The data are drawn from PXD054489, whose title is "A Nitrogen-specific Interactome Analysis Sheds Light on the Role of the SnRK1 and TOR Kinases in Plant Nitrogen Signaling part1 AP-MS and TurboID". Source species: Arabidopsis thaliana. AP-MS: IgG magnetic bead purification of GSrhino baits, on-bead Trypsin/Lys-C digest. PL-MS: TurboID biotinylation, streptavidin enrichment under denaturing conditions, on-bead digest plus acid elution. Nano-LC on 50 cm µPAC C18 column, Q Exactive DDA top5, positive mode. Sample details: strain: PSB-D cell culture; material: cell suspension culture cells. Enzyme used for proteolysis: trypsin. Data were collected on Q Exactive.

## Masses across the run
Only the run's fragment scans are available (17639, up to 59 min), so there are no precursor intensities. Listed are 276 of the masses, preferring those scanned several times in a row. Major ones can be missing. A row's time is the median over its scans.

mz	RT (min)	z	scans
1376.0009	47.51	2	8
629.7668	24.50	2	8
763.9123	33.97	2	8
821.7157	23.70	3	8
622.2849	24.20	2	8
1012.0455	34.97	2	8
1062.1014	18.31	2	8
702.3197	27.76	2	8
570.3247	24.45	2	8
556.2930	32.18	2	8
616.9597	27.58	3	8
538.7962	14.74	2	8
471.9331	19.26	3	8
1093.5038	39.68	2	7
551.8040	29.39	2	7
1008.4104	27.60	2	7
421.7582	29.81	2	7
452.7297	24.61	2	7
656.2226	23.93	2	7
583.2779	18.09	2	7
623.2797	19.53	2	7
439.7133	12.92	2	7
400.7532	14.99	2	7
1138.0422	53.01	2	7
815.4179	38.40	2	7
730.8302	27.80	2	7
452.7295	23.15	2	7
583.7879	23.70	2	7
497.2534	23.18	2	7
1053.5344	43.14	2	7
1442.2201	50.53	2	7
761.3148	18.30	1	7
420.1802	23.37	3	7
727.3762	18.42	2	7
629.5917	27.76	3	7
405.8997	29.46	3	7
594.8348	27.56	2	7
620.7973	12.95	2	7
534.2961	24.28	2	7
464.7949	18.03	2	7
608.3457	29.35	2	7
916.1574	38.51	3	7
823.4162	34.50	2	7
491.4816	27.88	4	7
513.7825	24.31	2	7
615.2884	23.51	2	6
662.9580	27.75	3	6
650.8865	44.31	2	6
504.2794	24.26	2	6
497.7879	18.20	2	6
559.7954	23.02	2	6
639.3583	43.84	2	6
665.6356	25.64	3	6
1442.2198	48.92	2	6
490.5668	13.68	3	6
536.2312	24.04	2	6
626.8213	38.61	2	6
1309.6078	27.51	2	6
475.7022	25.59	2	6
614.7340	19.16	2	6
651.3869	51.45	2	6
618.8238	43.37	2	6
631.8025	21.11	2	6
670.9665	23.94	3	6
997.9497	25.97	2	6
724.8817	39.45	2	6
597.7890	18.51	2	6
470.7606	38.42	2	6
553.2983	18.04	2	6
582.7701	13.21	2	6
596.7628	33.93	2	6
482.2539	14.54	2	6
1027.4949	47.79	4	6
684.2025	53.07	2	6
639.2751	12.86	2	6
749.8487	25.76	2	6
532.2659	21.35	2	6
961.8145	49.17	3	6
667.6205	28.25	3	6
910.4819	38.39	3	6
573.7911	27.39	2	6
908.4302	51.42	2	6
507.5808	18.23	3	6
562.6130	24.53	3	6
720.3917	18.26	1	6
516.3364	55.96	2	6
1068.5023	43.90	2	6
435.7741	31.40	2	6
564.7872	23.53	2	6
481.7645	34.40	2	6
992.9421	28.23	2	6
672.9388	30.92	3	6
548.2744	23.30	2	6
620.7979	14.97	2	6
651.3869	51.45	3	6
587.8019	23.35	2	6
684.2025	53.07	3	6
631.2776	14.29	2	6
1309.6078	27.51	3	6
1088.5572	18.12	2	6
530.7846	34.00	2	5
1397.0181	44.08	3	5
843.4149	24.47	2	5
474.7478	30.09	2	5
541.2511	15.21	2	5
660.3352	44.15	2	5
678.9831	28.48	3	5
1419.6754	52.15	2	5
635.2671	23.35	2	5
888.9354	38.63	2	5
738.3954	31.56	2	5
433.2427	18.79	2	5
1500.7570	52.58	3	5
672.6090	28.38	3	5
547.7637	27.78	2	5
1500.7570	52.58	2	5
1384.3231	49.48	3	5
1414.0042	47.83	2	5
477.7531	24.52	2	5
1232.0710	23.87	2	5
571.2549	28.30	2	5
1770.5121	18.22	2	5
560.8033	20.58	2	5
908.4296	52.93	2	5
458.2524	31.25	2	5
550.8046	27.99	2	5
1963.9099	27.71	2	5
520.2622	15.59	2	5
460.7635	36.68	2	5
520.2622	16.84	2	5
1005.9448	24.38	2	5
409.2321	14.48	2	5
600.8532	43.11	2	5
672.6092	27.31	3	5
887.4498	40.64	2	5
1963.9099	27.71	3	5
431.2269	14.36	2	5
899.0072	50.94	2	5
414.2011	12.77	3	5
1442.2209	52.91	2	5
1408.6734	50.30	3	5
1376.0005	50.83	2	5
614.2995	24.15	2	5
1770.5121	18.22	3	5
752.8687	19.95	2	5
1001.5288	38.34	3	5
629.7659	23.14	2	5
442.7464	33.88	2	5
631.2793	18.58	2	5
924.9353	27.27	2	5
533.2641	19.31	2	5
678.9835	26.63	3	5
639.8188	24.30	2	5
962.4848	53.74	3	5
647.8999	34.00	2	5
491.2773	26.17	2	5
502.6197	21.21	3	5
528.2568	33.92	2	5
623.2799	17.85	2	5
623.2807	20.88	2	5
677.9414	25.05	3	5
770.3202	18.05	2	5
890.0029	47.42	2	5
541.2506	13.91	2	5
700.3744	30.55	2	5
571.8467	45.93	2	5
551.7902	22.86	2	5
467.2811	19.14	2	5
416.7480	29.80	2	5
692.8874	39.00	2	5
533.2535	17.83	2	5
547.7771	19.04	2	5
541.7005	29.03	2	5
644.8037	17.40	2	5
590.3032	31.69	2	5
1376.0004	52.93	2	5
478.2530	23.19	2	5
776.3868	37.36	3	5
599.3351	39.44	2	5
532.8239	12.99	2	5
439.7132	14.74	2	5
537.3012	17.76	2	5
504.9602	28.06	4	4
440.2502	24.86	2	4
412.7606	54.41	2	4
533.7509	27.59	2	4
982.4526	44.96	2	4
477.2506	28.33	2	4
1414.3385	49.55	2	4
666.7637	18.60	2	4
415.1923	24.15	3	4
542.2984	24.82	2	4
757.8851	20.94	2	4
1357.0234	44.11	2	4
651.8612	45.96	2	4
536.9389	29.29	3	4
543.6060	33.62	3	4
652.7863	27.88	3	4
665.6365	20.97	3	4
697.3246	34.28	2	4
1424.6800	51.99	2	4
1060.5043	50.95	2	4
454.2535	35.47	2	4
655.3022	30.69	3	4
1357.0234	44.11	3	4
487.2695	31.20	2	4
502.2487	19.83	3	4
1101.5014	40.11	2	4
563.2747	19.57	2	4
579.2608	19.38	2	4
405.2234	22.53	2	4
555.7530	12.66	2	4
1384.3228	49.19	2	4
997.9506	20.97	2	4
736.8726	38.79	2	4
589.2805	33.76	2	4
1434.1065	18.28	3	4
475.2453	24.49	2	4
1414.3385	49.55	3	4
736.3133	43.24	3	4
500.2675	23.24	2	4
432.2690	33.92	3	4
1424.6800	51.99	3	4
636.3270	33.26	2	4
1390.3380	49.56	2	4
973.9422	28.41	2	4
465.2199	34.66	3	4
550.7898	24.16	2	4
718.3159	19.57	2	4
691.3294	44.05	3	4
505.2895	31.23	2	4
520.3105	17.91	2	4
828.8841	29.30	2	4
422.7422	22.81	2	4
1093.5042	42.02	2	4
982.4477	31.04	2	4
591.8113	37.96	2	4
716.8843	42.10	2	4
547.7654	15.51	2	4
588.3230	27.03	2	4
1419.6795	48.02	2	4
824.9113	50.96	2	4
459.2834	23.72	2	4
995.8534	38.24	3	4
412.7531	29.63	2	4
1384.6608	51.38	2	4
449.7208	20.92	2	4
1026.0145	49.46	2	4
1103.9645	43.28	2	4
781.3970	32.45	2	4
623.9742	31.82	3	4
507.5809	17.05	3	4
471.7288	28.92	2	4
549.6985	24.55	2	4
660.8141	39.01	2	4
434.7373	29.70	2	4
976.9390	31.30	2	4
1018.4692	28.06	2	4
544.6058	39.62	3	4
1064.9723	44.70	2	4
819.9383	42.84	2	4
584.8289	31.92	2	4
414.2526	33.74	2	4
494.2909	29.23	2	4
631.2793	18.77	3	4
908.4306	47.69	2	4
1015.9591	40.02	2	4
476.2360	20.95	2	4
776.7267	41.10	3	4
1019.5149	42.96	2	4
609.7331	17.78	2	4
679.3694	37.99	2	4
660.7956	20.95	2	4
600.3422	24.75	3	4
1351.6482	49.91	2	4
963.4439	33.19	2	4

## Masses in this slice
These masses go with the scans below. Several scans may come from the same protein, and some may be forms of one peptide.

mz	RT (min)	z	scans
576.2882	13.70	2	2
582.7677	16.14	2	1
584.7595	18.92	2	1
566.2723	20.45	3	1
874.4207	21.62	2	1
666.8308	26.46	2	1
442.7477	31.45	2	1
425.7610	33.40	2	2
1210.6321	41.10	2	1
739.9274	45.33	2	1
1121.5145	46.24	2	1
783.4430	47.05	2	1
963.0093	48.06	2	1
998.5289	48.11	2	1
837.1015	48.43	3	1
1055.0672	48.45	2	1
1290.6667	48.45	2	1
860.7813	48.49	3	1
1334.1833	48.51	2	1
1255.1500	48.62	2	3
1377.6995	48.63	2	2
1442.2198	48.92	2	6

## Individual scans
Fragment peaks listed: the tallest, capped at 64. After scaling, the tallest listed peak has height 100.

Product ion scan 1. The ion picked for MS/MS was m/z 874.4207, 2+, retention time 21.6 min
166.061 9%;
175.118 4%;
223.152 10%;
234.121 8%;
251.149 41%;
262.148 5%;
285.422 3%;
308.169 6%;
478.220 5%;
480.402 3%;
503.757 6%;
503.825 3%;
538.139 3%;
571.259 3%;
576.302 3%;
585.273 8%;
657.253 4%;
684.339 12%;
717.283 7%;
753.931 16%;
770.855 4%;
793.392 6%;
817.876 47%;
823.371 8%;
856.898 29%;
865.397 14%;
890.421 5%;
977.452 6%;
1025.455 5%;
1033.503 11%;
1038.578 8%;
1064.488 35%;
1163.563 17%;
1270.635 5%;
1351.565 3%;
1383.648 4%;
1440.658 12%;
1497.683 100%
Peak assignments: 175.118 = y1, 223.152 = a2, 251.149 = b2, 262.148 = y2, 308.169 = b3, 478.220 = y4, 585.273 = b6, 684.339 = b7, 817.876 = y16++, 865.397 = p-H2O++, 890.421 = y8, 977.452 = y9, 1025.455 = b11-H2O, 1064.488 = y10, 1163.563 = y11, 1383.648 = y13, 1440.658 = y14, 1497.683 = y15
Best candidate: LHGGGYVSSGQNLSESR
Estimated probability: 0.99

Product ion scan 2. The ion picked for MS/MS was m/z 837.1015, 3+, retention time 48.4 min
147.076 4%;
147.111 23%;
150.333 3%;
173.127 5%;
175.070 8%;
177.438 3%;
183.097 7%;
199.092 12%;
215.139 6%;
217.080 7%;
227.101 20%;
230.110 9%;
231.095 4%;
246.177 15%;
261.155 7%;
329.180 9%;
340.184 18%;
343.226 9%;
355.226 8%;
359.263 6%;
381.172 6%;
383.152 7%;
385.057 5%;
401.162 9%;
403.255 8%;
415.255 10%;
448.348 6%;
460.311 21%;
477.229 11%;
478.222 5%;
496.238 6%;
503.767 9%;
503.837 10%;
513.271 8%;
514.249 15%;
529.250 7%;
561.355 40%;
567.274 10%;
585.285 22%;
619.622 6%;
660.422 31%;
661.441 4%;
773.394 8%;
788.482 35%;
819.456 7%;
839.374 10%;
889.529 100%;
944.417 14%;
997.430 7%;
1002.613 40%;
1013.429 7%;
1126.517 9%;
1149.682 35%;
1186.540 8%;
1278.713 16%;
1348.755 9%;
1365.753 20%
Peak assignments: 147.076 = a2, 147.111 = y1, 175.070 = b2, 215.139 = internal-LT, 217.080 = internal-ES, 227.101 = internal-PE, 230.110 = internal-TQ, 231.095 = internal-TE, 246.177 = y2, 329.180 = internal-TQV, 340.184 = internal-PEL, 359.263 = y3, 383.152 = b4-H2O, 401.162 = b4, 415.255 = internal-VTTL, 460.311 = y4, 477.229 = internal-ISEF, 496.238 = b5-H2O, 514.249 = b5, 561.355 = y5, 567.274 = b6-H2O, 585.285 = b6, 660.422 = y6, 788.482 = y7, 889.529 = y8, 944.417 = b9, 1002.613 = y9, 1013.429 = b10-H2O, 1126.517 = b11-H2O, 1149.682 = y10, 1278.713 = y11, 1365.753 = y12
Best candidate: SSPELATEESISEFLTQVTTLVK
Estimated probability: 0.99

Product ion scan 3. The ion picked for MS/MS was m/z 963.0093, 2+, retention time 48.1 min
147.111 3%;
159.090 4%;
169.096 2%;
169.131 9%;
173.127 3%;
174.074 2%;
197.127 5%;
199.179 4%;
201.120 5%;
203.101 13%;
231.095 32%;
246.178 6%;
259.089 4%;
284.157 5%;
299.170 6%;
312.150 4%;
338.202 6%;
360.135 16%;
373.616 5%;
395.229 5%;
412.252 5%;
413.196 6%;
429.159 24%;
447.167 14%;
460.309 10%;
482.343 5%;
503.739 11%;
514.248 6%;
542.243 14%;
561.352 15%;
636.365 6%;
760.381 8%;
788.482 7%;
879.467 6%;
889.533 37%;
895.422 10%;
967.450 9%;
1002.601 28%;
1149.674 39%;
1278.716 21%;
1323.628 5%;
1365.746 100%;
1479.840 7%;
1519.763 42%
Relative to scan 2, the neutral mass is about 584.28 Da lighter. The peaks in common include that scan's y4, y5, y7, y8, y9, y10, y11 and y12. Shifted by that mass: that scan's b9 to 360.135 (b3 here).
Peak assignments: 147.111 = y1, 173.127 = internal-SI-CO, 201.120 = internal-SI, 203.101 = a2, 231.095 = b2, 246.178 = y2, 259.089 = internal-EE, 360.135 = b3, 429.159 = b4-H2O, 447.167 = b4, 460.309 = y4, 542.243 = b5-H2O, 561.352 = y5, 788.482 = y7, 889.533 = y8, 1002.601 = y9, 1149.674 = y10, 1278.716 = y11, 1365.746 = y12
Best candidate: TEESISEFLTQVTTLVK
Estimated probability: 0.99

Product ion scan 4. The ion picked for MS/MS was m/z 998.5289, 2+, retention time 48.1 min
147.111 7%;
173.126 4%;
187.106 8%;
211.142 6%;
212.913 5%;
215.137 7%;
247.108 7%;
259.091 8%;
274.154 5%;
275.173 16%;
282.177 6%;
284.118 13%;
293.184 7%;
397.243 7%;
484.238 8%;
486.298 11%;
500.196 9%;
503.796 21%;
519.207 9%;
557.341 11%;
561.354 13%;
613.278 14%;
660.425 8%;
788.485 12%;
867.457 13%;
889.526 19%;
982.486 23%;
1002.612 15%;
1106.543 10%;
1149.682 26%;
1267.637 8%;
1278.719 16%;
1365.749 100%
Relative to scan 3, this peptide measures about 71.04 Da heavier. Recurring here: that scan's y1, y5, y7, y8, y9, y10, y11 and y12.
Peak assignments: 147.111 = y1, 215.137 = internal-LT, 259.091 = internal-EE, 284.118 = b3-H2O, 500.196 = b5-H2O, 561.354 = y5, 613.278 = b6-H2O, 660.425 = y6, 788.485 = y7, 889.526 = y8, 1002.612 = y9, 1149.682 = y10, 1278.719 = y11, 1365.749 = y12
Best candidate: ATEESISEFLTQVTTLVK
Estimated probability: 0.99

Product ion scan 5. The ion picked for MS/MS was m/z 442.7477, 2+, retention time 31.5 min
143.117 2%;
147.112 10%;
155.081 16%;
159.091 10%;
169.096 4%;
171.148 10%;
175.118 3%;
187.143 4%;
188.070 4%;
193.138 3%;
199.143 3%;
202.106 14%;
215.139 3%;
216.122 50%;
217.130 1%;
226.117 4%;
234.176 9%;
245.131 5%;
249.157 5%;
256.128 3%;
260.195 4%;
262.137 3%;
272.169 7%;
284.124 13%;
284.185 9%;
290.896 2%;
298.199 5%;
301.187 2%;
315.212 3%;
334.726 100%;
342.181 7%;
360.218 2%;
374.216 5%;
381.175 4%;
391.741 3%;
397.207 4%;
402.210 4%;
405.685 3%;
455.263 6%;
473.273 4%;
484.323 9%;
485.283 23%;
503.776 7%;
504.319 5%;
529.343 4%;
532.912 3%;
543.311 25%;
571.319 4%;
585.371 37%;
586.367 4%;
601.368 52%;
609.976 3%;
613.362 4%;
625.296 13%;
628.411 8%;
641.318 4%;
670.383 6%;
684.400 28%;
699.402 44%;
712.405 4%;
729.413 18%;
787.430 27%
Peak assignments: 147.112 = y1, 155.081 = b2, 256.128 = a3, 260.195 = y2, 284.124 = b3, 301.187 = y5++, 342.181 = internal-PPF, 381.175 = b4, 455.263 = internal-PPFI, 504.319 = y4, 601.368 = y5, 625.296 = b6, 712.405 = y6-H2O, 787.430 = y7
Best candidate: PGEPPFIK
Estimated probability: 0.98

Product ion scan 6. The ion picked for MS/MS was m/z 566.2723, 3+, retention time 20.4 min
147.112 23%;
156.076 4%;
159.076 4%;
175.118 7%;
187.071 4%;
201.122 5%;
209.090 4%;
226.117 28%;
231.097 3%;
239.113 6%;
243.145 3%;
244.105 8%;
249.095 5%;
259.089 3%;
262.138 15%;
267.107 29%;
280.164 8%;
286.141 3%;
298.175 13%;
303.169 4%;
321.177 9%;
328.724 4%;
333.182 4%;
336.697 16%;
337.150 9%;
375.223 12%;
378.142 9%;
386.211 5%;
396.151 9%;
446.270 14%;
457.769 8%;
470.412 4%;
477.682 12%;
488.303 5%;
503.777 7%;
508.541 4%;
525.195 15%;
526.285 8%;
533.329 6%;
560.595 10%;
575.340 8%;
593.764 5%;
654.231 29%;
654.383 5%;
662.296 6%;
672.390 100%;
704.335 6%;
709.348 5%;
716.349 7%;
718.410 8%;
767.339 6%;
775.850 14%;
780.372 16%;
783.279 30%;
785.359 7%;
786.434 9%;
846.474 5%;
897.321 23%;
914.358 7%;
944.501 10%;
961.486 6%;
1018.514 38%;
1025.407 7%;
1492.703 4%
Peak assignments: 147.112 = y1, 201.122 = internal-SL, 231.097 = internal-EE-CO, 239.113 = a2, 243.145 = internal-NK, 249.095 = b2-H2O, 259.089 = internal-EE, 262.138 = y2, 267.107 = b2, 280.164 = internal-PSL-H2O, 298.175 = internal-PSL, 336.697 = y6++, 375.223 = y3, 378.142 = b3-H2O, 396.151 = b3, 457.769 = y8++, 488.303 = y4, 525.195 = b4, 526.285 = internal-PSLLD, 560.595 = p-NH3+++, 575.340 = y5, 654.231 = b5, 654.383 = y6-H2O, 672.390 = y6, 767.339 = b13-NH3++, 775.850 = b13++, 780.372 = y13++, 783.279 = b6, 897.321 = b7, 1025.407 = b8
Best candidate: HEEEEENKPSLLDK
Estimated probability: 0.99

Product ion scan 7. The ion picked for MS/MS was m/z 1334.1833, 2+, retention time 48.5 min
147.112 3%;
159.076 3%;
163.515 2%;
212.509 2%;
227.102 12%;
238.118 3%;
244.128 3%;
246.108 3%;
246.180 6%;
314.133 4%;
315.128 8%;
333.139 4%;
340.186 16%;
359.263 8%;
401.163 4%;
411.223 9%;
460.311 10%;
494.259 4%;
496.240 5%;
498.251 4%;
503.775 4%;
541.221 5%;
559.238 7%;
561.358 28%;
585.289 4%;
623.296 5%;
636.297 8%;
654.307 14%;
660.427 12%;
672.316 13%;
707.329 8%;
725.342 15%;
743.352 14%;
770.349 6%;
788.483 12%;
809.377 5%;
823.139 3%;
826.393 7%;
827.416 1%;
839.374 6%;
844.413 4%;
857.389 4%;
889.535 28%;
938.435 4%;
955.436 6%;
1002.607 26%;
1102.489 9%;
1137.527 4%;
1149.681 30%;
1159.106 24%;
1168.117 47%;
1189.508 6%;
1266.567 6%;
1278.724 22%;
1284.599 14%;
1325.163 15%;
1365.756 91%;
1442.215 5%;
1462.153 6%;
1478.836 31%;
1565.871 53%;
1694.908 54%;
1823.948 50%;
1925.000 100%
Against scan 2, this peptide measures about 158.07 Da heavier. Shared peaks include that scan's y5, y6, y7, y8, y9, y10, y11 and y12. Moved by the same mass: that scan's b2 to 333.139 (b4 here), b4 to 559.238 (b6 here), b5 to 672.316 (b7 here), b6 to 743.352 (b8 here), b9 to 1102.489 (b11 here).
Peak assignments: 147.112 = y1, 159.076 = b2, 227.102 = internal-PE, 246.108 = b3, 246.180 = y2, 314.133 = internal-SPE, 315.128 = b4-H2O, 333.139 = b4, 340.186 = internal-PEL, 359.263 = y3, 401.163 = internal-SSPE, 411.223 = internal-PELA, 460.311 = y4, 541.221 = b6-H2O, 559.238 = b6, 561.358 = y5, 654.307 = b7-H2O, 660.427 = y6, 672.316 = b7, 725.342 = b8-H2O, 743.352 = b8, 788.483 = y7, 826.393 = b9-H2O, 889.535 = y8, 955.436 = b10-H2O, 1002.607 = y9, 1102.489 = b11, 1149.681 = y10, 1159.106 = y21-H2O++, 1168.117 = y21++, 1189.508 = b12, 1278.724 = y11, 1284.599 = b13-H2O, 1325.163 = p-H2O++, 1365.756 = y12, 1478.836 = y13, 1565.871 = y14, 1694.908 = y15, 1823.948 = y16, 1925.000 = y17
Best candidate: SASSPELATEESISEFLTQVTTLVK
Estimated probability: 0.99

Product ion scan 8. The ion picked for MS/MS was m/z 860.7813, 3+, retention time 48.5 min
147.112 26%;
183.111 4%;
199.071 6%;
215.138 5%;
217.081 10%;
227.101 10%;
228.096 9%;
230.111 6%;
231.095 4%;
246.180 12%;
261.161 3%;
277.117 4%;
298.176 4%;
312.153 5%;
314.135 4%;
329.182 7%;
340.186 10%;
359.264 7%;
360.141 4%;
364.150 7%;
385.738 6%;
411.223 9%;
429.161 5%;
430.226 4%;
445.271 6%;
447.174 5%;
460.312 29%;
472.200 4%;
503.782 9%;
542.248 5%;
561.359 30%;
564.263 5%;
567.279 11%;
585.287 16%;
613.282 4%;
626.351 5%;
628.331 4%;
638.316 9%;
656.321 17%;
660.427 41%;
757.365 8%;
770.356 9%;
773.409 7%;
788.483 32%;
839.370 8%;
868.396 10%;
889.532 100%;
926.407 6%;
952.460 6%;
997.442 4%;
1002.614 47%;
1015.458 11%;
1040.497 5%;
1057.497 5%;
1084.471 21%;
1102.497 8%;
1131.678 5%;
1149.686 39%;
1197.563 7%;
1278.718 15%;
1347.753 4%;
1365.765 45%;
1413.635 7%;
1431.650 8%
Compared with scan 2, this peptide measures about 71.04 Da heavier. Shared peaks include scan 2's y5, y6, y7, y8, y9, y10, y11 and y12. Moved by the same mass: scan 2's b4 to 472.200 (b5 here), b5 to 585.287 (b6 here), b6 to 656.321 (b7 here), b9 to 1015.458 (b10 here).
Peak assignments: 147.112 = y1, 199.071 = internal-ES-H2O, 215.138 = internal-LT, 217.081 = internal-ES, 227.101 = internal-PE, 228.096 = b3-H2O, 230.111 = internal-TQ, 231.095 = internal-TE, 246.180 = y2, 261.161 = internal-FL, 277.117 = internal-EF, 314.135 = internal-SPE, 329.182 = internal-TQV, 340.186 = internal-PEL, 359.264 = y3, 360.141 = internal-TEE, 364.150 = internal-SEF, 385.738 = y7-H2O++, 411.223 = internal-PELA, 430.226 = internal-TQVT, 445.271 = y8++, 447.174 = internal-TEES, 460.312 = y4, 472.200 = b5, 561.359 = y5, 567.279 = b6-H2O, 585.287 = b6, 628.331 = a7, 638.316 = b7-H2O, 656.321 = b7, 660.427 = y6, 757.365 = b8, 788.483 = y7, 868.396 = b9-H2O, 889.532 = y8, 997.442 = b10-H2O, 1002.614 = y9, 1015.458 = b10, 1084.471 = b11-H2O, 1102.497 = b11, 1131.678 = y10-H2O, 1149.686 = y10, 1197.563 = b12-H2O, 1278.718 = y11, 1347.753 = y12-H2O, 1365.765 = y12, 1413.635 = b14-H2O, 1431.650 = b14
Best candidate: ASSPELATEESISEFLTQVTTLVK
Estimated probability: 0.99

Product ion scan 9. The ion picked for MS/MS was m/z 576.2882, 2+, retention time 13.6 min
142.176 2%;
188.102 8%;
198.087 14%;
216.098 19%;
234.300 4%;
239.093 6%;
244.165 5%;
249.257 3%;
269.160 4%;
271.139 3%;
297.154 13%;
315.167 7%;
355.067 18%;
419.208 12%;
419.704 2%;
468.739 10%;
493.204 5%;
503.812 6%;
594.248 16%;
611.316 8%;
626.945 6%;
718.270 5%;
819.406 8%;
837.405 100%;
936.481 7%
Peak assignments: 188.102 = a2, 198.087 = b2-H2O, 216.098 = b2, 244.165 = y2, 297.154 = b3-H2O, 315.167 = b3, 419.208 = y7++, 468.739 = y8++, 493.204 = internal-PEHE, 594.248 = internal-PEHET, 611.316 = y5, 819.406 = y7-H2O, 837.405 = y7, 936.481 = y8
Best candidate: NTVPEHETPK
Estimated probability: 0.90

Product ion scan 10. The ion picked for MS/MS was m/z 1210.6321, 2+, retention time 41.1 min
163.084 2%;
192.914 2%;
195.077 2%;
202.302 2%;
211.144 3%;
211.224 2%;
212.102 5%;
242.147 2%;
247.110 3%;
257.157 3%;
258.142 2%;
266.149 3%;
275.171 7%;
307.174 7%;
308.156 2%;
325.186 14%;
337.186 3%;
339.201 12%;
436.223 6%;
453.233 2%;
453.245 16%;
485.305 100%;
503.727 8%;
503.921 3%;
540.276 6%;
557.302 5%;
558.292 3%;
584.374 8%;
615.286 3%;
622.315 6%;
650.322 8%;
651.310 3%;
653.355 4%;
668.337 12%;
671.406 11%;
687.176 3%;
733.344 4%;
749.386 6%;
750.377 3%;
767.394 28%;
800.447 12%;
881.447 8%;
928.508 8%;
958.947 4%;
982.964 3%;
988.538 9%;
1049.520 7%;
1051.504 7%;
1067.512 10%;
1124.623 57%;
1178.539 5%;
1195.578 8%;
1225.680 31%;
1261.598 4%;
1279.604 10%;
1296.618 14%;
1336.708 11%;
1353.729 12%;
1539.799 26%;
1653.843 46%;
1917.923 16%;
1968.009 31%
Peak assignments: 195.077 = b2-NH3, 211.144 = internal-PL, 212.102 = b2, 242.147 = internal-LQ, 258.142 = y2-NH3, 275.171 = y2, 307.174 = b3-H2O, 308.156 = b3-NH3, 325.186 = b3, 339.201 = internal-PLQ, 436.223 = b4-NH3, 453.245 = b4, 485.305 = y4, 540.276 = b5, 584.374 = y5, 650.322 = b6-H2O, 651.310 = b6-NH3, 653.355 = internal-PLQSQV, 668.337 = b6, 671.406 = y6, 749.386 = b7-H2O, 750.377 = b7-NH3, 767.394 = b7, 800.447 = y7, 881.447 = b8, 928.508 = y8, 1049.520 = b9-H2O, 1067.512 = b9, 1124.623 = y10, 1178.539 = b10-NH3, 1195.578 = b10, 1225.680 = y11, 1279.604 = b11-NH3, 1296.618 = b11, 1336.708 = y12-NH3, 1353.729 = y12, 1539.799 = y13, 1653.843 = y14, 1917.923 = b17-H2O, 1968.009 = y17
Best candidate: NPLQSQVNWQTPVQESVPLQK
Estimated probability: 0.99

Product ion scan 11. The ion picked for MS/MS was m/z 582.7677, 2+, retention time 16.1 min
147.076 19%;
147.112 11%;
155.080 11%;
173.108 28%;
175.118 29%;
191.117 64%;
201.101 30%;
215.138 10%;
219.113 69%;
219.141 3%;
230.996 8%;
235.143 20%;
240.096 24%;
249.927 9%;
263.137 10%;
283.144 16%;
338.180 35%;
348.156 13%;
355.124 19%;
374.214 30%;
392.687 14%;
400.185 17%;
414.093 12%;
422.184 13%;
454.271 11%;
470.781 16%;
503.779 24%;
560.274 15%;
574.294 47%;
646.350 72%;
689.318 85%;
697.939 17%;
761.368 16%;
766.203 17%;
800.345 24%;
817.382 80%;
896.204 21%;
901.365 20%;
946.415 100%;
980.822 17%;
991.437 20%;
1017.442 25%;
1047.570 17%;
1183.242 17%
Peak assignments: 175.118 = y1, 191.117 = a2, 201.101 = b2-H2O, 219.113 = b2, 348.156 = b3, 374.214 = y3, 400.185 = y7-H2O++, 574.294 = y5, 689.318 = y6, 800.345 = y7-NH3, 817.382 = y7, 946.415 = y8, 1017.442 = y9
Best candidate: FAEQDAEAQR
Estimated probability: 0.99

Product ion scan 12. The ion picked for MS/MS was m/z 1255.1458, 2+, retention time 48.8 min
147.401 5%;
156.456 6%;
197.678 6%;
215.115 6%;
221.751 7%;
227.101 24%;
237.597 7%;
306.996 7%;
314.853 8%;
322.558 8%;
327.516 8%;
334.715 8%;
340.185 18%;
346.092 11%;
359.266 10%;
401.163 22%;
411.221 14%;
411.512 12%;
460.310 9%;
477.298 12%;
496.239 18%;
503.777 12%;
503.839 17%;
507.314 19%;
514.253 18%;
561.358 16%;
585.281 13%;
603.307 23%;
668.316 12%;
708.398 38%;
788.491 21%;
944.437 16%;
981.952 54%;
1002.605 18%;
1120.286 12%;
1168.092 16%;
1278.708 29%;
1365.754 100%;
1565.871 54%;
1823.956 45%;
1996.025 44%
The same neutral mass as scan 2, at another charge and at about the same time. The peaks in common include that scan's b9, y3, y4, y5, y7, y9, y11 and y12.
Peak assignments: 227.101 = internal-PE, 340.185 = internal-PEL, 359.266 = y3, 401.163 = b4, 411.221 = internal-PELA, 460.310 = y4, 496.239 = b5-H2O, 514.253 = b5, 561.358 = y5, 585.281 = b6, 668.316 = b7-H2O, 788.491 = y7, 944.437 = b9, 1002.605 = y9, 1168.092 = y21++, 1278.708 = y11, 1365.754 = y12, 1565.871 = y14, 1823.956 = y16, 1996.025 = y18
Best candidate: SSPELATEESISEFLTQVTTLVK
Estimated probability: 0.99

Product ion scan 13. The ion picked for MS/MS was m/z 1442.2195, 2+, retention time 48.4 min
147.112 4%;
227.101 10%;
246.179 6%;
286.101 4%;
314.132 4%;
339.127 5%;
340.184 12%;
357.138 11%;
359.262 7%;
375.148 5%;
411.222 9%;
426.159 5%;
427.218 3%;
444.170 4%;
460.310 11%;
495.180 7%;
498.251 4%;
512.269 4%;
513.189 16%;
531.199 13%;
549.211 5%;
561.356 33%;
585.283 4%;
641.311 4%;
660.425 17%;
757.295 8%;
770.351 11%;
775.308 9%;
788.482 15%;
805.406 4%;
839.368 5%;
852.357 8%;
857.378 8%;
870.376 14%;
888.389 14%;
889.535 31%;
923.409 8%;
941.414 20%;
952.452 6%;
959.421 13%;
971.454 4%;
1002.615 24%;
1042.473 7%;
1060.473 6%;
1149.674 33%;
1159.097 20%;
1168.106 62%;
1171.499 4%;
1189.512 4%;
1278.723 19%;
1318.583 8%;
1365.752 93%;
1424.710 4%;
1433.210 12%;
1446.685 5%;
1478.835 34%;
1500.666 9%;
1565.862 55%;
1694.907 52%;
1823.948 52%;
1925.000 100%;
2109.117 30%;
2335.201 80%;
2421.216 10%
Relative to scan 7, this peptide measures about 216.07 Da heavier. Shared peaks include scan 7's y11, y12, y13, y14, y15, y16, y17 and y21++. Moved by the same mass: that scan's b2 to 375.148 (b4 here), b4 to 549.211 (b6 here), b6 to 775.308 (b8 here), b7 to 888.389 (b9 here), b8 to 959.421 (b10 here).
Peak assignments: 147.112 = y1, 227.101 = internal-PE, 246.179 = y2, 286.101 = b3-H2O, 314.132 = internal-SPE, 340.184 = internal-PEL, 357.138 = b4-H2O, 359.262 = y3, 375.148 = b4, 411.222 = internal-PELA, 427.218 = internal-SPEL, 444.170 = b5-H2O, 460.310 = y4, 512.269 = internal-PELAT, 531.199 = b6-H2O, 549.211 = b6, 561.356 = y5, 641.311 = internal-PELATE, 660.425 = y6, 757.295 = b8-H2O, 775.308 = b8, 788.482 = y7, 870.376 = b9-H2O, 888.389 = b9, 889.535 = y8, 941.414 = b10-H2O, 959.421 = b10, 1002.615 = y9, 1060.473 = b11, 1149.674 = y10, 1159.097 = y21-H2O++, 1168.106 = y21++, 1171.499 = b12-H2O, 1189.512 = b12, 1278.723 = y11, 1365.752 = y12, 1433.210 = p-H2O++, 1478.835 = y13, 1500.666 = b15-H2O, 1565.862 = y14, 1694.907 = y15, 1823.948 = y16, 1925.000 = y17, 2109.117 = y19, 2335.201 = y21
Best candidate: ESSASSPELATEESISEFLTQVTTLVK
Estimated probability: 0.99

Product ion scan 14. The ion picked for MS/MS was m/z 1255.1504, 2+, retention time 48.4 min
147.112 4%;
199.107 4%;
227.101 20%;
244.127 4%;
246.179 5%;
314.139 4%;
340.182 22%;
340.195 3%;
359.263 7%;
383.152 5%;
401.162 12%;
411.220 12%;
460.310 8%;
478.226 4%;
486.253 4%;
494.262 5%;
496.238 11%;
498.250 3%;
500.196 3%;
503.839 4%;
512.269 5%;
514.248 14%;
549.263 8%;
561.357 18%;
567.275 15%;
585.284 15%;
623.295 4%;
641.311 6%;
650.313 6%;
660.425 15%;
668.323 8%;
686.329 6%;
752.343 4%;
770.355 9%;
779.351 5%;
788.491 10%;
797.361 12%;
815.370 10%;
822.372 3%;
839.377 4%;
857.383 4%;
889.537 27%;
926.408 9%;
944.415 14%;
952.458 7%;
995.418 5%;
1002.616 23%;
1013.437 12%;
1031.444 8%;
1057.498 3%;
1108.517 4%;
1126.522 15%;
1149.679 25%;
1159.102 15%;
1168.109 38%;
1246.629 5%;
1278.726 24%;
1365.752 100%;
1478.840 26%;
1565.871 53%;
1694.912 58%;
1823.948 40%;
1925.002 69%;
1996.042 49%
Same neutral mass as scan 2, at another charge and at about the same time. The peaks in common include that scan's y5, y6, y7, y8, y9, y10, y11 and y12.
Peak assignments: 147.112 = y1, 199.107 = internal-PE-CO, 227.101 = internal-PE, 244.127 = a3, 246.179 = y2, 340.182 = internal-PEL, 359.263 = y3, 383.152 = b4-H2O, 401.162 = b4, 411.220 = internal-PELA, 460.310 = y4, 486.253 = a5, 496.238 = b5-H2O, 512.269 = internal-PELAT, 514.248 = b5, 561.357 = y5, 567.275 = b6-H2O, 585.284 = b6, 641.311 = internal-PELATE, 660.425 = y6, 668.323 = b7-H2O, 686.329 = b7, 788.491 = y7, 797.361 = b8-H2O, 815.370 = b8, 889.537 = y8, 926.408 = b9-H2O, 944.415 = b9, 1002.616 = y9, 1013.437 = b10-H2O, 1031.444 = b10, 1126.522 = b11-H2O, 1149.679 = y10, 1159.102 = y21-H2O++, 1168.109 = y21++, 1246.629 = p-NH3++, 1278.726 = y11, 1365.752 = y12, 1478.840 = y13, 1565.871 = y14, 1694.912 = y15, 1823.948 = y16, 1925.002 = y17, 1996.042 = y18
Best candidate: SSPELATEESISEFLTQVTTLVK
Estimated probability: 0.99

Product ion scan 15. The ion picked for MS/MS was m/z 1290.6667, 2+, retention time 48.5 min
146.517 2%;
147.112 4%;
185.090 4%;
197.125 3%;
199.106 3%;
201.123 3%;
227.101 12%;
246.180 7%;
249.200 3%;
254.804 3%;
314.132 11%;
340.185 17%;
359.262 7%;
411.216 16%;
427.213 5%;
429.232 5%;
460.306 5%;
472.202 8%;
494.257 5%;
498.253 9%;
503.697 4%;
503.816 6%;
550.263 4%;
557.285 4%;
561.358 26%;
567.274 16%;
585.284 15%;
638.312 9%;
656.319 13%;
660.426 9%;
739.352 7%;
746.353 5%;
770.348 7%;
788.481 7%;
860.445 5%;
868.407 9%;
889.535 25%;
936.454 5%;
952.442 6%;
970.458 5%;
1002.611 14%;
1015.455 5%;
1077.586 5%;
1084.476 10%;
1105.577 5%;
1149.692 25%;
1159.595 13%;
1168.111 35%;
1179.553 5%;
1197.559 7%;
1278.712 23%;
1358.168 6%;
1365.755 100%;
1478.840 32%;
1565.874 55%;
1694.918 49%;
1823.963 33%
The same neutral mass as scan 8, at another charge and at about the same time. Recurring here: scan 8's y5, y6, y7, y8, y9, y10, y11 and y12.
Peak assignments: 147.112 = y1, 185.090 = internal-SP, 199.106 = internal-PE-CO, 201.123 = internal-SI, 227.101 = internal-PE, 246.180 = y2, 314.132 = internal-SPE, 340.185 = internal-PEL, 359.262 = y3, 427.213 = internal-SPEL, 460.306 = y4, 472.202 = b5, 561.358 = y5, 567.274 = b6-H2O, 585.284 = b6, 638.312 = b7-H2O, 656.319 = b7, 660.426 = y6, 739.352 = b8-H2O, 788.481 = y7, 868.407 = b9-H2O, 889.535 = y8, 1002.611 = y9, 1015.455 = b10, 1084.476 = b11-H2O, 1149.692 = y10, 1159.595 = y21-NH3++, 1168.111 = y21++, 1197.559 = b12-H2O, 1278.712 = y11, 1365.755 = y12, 1478.840 = y13, 1565.874 = y14, 1694.918 = y15, 1823.963 = y16
Best candidate: ASSPELATEESISEFLTQVTTLVK
Estimated probability: 0.99

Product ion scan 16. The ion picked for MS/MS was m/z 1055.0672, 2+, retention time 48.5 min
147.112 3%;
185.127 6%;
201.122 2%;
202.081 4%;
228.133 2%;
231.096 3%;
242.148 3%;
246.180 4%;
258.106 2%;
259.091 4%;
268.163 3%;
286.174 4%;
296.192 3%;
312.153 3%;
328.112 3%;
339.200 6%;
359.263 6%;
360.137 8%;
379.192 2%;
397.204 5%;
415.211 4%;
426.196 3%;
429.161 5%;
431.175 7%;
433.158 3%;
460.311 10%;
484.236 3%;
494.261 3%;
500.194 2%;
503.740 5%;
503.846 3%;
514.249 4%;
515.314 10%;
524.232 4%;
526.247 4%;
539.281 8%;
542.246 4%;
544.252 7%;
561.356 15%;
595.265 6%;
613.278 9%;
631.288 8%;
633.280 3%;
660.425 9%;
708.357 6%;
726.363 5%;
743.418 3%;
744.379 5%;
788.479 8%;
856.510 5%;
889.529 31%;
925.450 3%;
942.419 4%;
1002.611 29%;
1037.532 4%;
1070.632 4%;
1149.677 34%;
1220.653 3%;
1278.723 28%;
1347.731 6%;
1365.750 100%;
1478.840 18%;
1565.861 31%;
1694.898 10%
Against scan 4, this peptide measures about 113.08 Da heavier. The peaks in common include scan 4's y5, y6, y7, y8, y9, y10, y11 and y12.
Peak assignments: 147.112 = y1, 185.127 = b2, 201.122 = internal-SI, 228.133 = internal-QV, 231.096 = internal-TE, 246.180 = y2, 259.091 = internal-EE, 268.163 = b3-H2O, 286.174 = b3, 359.263 = y3, 360.137 = internal-TEE, 397.204 = b4-H2O, 415.211 = b4, 431.175 = internal-ATEE, 460.311 = y4, 526.247 = b5-H2O, 544.252 = b5, 561.356 = y5, 613.278 = b6-H2O, 631.288 = b6, 660.425 = y6, 726.363 = b7-H2O, 744.379 = b7, 788.479 = y7, 889.529 = y8, 1002.611 = y9, 1149.677 = y10, 1278.723 = y11, 1347.731 = y12-H2O, 1365.750 = y12, 1478.840 = y13, 1565.861 = y14, 1694.898 = y15
Best candidate: LATEESISEFLTQVTTLVK
Estimated probability: 0.99

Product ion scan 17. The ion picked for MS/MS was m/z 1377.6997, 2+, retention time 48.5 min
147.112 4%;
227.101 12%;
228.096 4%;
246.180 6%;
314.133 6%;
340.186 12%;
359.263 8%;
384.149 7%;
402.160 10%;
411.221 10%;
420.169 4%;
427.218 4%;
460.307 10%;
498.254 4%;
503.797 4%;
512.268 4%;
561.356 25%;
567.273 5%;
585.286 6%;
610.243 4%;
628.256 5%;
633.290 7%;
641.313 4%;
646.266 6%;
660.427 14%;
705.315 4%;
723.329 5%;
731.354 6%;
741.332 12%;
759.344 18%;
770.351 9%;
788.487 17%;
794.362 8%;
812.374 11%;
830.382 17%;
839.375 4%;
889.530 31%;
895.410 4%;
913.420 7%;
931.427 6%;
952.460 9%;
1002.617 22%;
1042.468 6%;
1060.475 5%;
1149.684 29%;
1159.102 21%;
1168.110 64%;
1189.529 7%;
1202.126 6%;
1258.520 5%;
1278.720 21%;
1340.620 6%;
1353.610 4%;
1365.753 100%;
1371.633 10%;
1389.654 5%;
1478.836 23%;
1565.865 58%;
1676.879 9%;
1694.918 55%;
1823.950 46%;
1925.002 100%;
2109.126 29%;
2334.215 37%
Relative to scan 7, this peptide measures about 87.03 Da heavier. The peaks in common include scan 7's y11, y12, y13, y14, y15, y16, y17 and y21++. Shifted by that mass: scan 7's b4 to 420.169 (b5 here), b6 to 646.266 (b7 here), b7 to 759.344 (b8 here), b8 to 830.382 (b9 here), b11 to 1189.529 (b12 here).
Peak assignments: 147.112 = y1, 227.101 = internal-PE, 228.096 = b3-H2O, 246.180 = y2, 314.133 = internal-SPE, 340.186 = internal-PEL, 359.263 = y3, 402.160 = b5-H2O, 411.221 = internal-PELA, 420.169 = b5, 427.218 = internal-SPEL, 460.307 = y4, 512.268 = internal-PELAT, 561.356 = y5, 628.256 = b7-H2O, 641.313 = internal-PELATE, 646.266 = b7, 660.427 = y6, 731.354 = a8, 741.332 = b8-H2O, 759.344 = b8, 788.487 = y7, 812.374 = b9-H2O, 830.382 = b9, 889.530 = y8, 913.420 = b10-H2O, 931.427 = b10, 1002.617 = y9, 1042.468 = b11-H2O, 1060.475 = b11, 1149.684 = y10, 1159.102 = y21-H2O++, 1168.110 = y21++, 1189.529 = b12, 1258.520 = b13-H2O, 1278.720 = y11, 1365.753 = y12, 1371.633 = b14-H2O, 1478.836 = y13, 1565.865 = y14, 1676.879 = y15-H2O, 1694.918 = y15, 1823.950 = y16, 1925.002 = y17, 2109.126 = y19
Best candidate: SSASSPELATEESISEFLTQVTTLVK
Estimated probability: 0.99

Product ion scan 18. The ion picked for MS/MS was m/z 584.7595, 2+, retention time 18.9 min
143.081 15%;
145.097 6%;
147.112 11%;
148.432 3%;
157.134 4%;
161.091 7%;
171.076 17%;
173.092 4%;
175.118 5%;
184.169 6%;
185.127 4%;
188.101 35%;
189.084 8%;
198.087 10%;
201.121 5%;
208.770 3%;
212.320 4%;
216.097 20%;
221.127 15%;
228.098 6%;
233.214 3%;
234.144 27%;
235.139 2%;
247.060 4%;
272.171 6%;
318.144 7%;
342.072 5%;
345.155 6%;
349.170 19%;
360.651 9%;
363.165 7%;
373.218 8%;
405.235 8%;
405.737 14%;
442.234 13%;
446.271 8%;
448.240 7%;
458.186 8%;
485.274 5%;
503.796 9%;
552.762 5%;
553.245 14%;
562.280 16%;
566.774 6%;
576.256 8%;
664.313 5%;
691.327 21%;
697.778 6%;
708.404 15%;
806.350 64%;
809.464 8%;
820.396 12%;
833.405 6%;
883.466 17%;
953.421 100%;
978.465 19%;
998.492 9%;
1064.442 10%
Peak assignments: 147.112 = y1, 188.101 = a2, 198.087 = b2-H2O, 216.097 = b2, 234.144 = y2, 345.155 = b3-H2O, 349.170 = y3, 363.165 = b3, 448.240 = y4, 458.186 = internal-DENV, 562.280 = y5, 691.327 = y6, 806.350 = y7, 953.421 = y8
Best candidate: NTFDENVDSK
Estimated probability: 0.99

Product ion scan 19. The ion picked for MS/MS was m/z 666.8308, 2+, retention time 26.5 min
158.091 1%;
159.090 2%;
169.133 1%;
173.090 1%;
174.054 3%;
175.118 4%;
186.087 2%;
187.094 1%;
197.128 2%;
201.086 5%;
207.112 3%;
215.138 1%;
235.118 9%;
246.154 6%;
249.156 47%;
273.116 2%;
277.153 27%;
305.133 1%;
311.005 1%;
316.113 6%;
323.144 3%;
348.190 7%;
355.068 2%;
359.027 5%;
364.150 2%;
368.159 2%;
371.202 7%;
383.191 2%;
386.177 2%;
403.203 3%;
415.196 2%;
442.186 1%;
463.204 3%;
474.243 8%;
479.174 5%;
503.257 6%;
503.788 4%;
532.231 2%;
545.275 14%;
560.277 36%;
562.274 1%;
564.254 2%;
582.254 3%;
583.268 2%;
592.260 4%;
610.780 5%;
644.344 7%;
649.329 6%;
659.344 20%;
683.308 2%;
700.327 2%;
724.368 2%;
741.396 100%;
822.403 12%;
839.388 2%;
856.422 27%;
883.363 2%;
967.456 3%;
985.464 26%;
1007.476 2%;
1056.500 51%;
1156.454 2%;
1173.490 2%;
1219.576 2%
Peak assignments: 158.091 = y1-NH3, 169.133 = internal-PV-CO, 173.090 = internal-AE-CO, 175.118 = y1, 186.087 = internal-AN, 197.128 = internal-PV, 201.086 = internal-AE, 249.156 = a2, 277.153 = b2, 316.113 = internal-AED, 348.190 = b3, 364.150 = internal-YAE, 371.202 = y7++, 383.191 = internal-DPVA, 386.177 = y3-NH3, 403.203 = y3, 474.243 = y4, 479.174 = internal-YAED, 545.275 = y5, 592.260 = b5, 644.344 = y6, 724.368 = y7-NH3, 741.396 = y7, 839.388 = y8-NH3, 856.422 = y8, 967.456 = y9-H2O, 985.464 = y9, 1056.500 = y10
Best candidate: LYAEDPVAANNR
Estimated probability: 0.99

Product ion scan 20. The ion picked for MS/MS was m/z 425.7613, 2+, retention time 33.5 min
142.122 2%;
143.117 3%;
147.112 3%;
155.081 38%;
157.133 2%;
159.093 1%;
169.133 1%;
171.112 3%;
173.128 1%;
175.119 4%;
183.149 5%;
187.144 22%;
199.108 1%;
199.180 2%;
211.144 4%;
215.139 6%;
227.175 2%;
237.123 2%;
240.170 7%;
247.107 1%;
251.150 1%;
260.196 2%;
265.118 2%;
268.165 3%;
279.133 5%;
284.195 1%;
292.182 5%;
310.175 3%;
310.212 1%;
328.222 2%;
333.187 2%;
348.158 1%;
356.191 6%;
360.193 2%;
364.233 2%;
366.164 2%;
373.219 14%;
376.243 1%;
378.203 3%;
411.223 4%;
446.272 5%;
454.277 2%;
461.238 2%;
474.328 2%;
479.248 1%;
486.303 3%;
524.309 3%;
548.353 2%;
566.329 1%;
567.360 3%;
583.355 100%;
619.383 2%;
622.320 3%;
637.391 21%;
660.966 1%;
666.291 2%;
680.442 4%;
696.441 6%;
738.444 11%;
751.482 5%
Peak assignments: 147.112 = y1, 310.175 = y2, 411.223 = y3, 524.309 = y4
Best candidate: LRGITYK
Estimated probability: 0.55

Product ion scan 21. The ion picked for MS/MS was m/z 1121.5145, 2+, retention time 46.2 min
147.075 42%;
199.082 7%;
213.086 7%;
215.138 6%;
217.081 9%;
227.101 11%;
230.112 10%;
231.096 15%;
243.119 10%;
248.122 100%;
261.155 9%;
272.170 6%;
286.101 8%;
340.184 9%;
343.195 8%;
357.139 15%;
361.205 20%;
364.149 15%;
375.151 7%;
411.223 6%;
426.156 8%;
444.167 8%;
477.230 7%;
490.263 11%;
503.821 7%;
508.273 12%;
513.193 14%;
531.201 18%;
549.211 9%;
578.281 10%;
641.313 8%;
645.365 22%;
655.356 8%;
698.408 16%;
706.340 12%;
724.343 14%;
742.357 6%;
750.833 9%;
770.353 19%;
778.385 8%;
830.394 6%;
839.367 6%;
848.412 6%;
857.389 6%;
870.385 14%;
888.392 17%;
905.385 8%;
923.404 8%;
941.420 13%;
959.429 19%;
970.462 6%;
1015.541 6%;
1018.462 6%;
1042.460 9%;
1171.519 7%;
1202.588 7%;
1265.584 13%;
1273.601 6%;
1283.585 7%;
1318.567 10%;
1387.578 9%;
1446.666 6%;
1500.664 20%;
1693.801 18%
Relative to scan 13, the neutral mass is about 641.41 Da lighter. The peaks in common include scan 13's b4, b6, b9 and b10. Shifted by that mass: scan 13's y7 to 147.075 (y1 here), y8 to 248.122 (y2 here), y9 to 361.205 (y3 here), y10 to 508.273 (y4 here), y12 to 724.343 (y6 here).
Peak assignments: 147.075 = y1, 215.138 = internal-LT, 217.081 = b2, 227.101 = internal-PE, 230.112 = y2-H2O, 231.096 = y2-NH3, 248.122 = y2, 286.101 = b3-H2O, 340.184 = internal-PEL, 343.195 = y3-H2O, 357.139 = b4-H2O, 361.205 = y3, 364.149 = internal-SEF, 375.151 = b4, 411.223 = internal-PELA, 444.167 = b5-H2O, 477.230 = internal-ISEF, 490.263 = y4-H2O, 508.273 = y4, 531.201 = b6-H2O, 549.211 = b6, 641.313 = internal-PELATE, 706.340 = y6-H2O, 724.343 = y6, 870.385 = b9-H2O, 888.392 = b9, 941.420 = b10-H2O, 959.429 = b10, 1042.460 = b11-H2O, 1171.519 = b12-H2O, 1265.584 = y11-H2O, 1283.585 = y11, 1318.567 = b13, 1387.578 = b14-H2O, 1500.664 = b15-H2O, 1693.801 = y15
Best candidate: ESSASSPELATEESISEFLTQ
Estimated probability: 0.99

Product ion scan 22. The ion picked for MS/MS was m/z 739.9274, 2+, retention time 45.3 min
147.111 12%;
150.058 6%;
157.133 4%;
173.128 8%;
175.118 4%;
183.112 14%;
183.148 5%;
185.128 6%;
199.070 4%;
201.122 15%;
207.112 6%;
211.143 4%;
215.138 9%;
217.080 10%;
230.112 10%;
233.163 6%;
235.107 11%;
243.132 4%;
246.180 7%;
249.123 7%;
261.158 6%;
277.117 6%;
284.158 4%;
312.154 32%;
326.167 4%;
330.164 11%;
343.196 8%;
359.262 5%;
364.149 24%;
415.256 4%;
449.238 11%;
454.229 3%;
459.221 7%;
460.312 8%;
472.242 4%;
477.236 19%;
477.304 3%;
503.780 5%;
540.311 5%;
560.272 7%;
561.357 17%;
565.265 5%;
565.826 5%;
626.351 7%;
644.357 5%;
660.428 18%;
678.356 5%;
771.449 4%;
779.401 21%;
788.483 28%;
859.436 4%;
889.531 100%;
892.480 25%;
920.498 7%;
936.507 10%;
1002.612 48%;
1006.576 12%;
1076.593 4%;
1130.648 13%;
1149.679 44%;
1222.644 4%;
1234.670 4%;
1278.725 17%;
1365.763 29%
Compared with scan 3, the neutral mass is about 446.16 Da lighter. Recurring here: scan 3's y4, y5, y7, y8, y9, y10, y11 and y12.
Peak assignments: 147.111 = y1, 173.128 = a2, 183.112 = b2-H2O, 199.070 = internal-SE-H2O, 201.122 = b2, 215.138 = internal-LT, 217.080 = internal-SE, 230.112 = internal-TQ, 233.163 = internal-FL-CO, 246.180 = y2, 249.123 = internal-EF-CO, 261.158 = internal-FL, 277.117 = internal-EF, 312.154 = b3-H2O, 330.164 = b3, 343.196 = internal-LTQ, 359.262 = y3, 364.149 = internal-SEF, 415.256 = internal-VTTL, 449.238 = a4, 459.221 = b4-H2O, 460.312 = y4, 477.236 = b4, 561.357 = y5, 660.428 = y6, 771.449 = y7-NH3, 788.483 = y7, 889.531 = y8, 1002.612 = y9, 1149.679 = y10, 1278.725 = y11, 1365.763 = y12
Best candidate: ISEFLTQVTTLVK
Estimated probability: 0.99

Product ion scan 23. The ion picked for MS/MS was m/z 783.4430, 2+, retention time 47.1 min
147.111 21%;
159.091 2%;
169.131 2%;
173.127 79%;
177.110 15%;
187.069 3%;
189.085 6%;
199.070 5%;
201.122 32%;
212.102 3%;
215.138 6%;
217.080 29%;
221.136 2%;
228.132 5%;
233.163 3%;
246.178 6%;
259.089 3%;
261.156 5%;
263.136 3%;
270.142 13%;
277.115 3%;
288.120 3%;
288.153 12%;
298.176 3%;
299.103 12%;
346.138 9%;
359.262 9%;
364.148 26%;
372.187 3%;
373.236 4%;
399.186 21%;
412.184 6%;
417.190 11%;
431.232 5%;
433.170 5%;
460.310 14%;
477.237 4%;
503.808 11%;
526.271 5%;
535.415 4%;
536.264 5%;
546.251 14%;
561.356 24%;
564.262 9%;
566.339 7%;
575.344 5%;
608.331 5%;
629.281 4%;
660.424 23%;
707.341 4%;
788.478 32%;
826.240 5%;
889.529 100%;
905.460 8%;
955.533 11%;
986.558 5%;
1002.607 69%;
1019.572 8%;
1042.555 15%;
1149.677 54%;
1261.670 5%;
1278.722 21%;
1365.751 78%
Compared with scan 22, the neutral mass is about 87.03 Da heavier. Shared peaks include that scan's y5, y6, y7, y8, y9, y10, y11 and y12. Shifted by that mass: scan 22's b2 to 288.153 (b3 here), b3 to 417.190 (b4 here), b4 to 564.262 (b5 here).
Peak assignments: 147.111 = y1, 173.127 = a2, 189.085 = internal-SE-CO, 199.070 = internal-SE-H2O, 201.122 = b2, 215.138 = internal-LT, 217.080 = internal-SE, 228.132 = internal-QV, 233.163 = internal-FL-CO, 246.178 = y2, 261.156 = internal-FL, 270.142 = b3-H2O, 277.115 = internal-EF, 288.153 = b3, 346.138 = internal-SEF-H2O, 359.262 = y3, 364.148 = internal-SEF, 399.186 = b4-H2O, 417.190 = b4, 460.310 = y4, 536.264 = a5, 546.251 = b5-H2O, 561.356 = y5, 564.262 = b5, 566.339 = y10-H2O++, 575.344 = y10++, 660.424 = y6, 788.478 = y7, 889.529 = y8, 1002.607 = y9, 1149.677 = y10, 1278.722 = y11, 1365.751 = y12
Best candidate: SISEFLTQVTTLVK
Estimated probability: 0.99

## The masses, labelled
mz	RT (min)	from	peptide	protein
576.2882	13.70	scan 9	NTVPEHETPK	Uncharacterized protein (A0A5S9V9W0)
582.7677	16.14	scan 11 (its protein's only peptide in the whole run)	FAEQDAEAQR	Rab-GAP TBC domain-containing protein (A0A178V6P5) (rests on one peptide)
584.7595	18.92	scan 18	NTFDENVDSK	APUM2
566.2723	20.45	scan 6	HEEEEENKPSLLDK	Uncharacterized protein (A0A5S9V9W0)
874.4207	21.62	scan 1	LHGGGYVSSGQNLSESR	APUM2
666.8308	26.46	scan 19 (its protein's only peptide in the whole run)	LYAEDPVAANNR	NOT9C (rests on one peptide)
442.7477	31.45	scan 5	PGEPPFIK	BCCP1
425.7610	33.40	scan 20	LRGITYK (uncertain)	-
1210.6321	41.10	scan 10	NPLQSQVNWQTPVQESVPLQK	CAMTA2
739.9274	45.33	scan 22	ISEFLTQVTTLVK	BCCP1
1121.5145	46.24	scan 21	ESSASSPELATEESISEFLTQ	BCCP1
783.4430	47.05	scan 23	SISEFLTQVTTLVK	BCCP1
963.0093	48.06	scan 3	TEESISEFLTQVTTLVK	BCCP1
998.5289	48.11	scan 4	ATEESISEFLTQVTTLVK	BCCP1
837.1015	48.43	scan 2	SSPELATEESISEFLTQVTTLVK	BCCP1
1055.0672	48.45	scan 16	LATEESISEFLTQVTTLVK	BCCP1
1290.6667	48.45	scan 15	ASSPELATEESISEFLTQVTTLVK	BCCP1
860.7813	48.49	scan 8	ASSPELATEESISEFLTQVTTLVK	BCCP1
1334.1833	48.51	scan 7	SASSPELATEESISEFLTQVTTLVK	BCCP1
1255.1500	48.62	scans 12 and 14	SSPELATEESISEFLTQVTTLVK	BCCP1
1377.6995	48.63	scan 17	SSASSPELATEESISEFLTQVTTLVK	BCCP1
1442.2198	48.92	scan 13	ESSASSPELATEESISEFLTQVTTLVK	BCCP1

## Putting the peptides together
- Scans 1 and 18: 2 peptides of Pumilio homolog 2 (APUM2, Q9ZW06). These scans cover residues 228-237 and 453-469 of its 972 residues.
- Scans 2, 3, 4, 5, 7, 8, 12, 13, 14, 15, 16, 17, 21, 22 and 23: 12 peptides of Biotin carboxyl carrier protein of acetyl-CoA carboxylase 1, chloroplastic (BCCP1, Q42533). These scans cover residues 94-120 and 220-227 of its 280 residues.
- Scans 6 and 9: 2 peptides of Uncharacterized protein (C24_LOCUS2087, A0A5S9V9W0). These scans cover residues 7-16 and 87-100 of its 260 residues.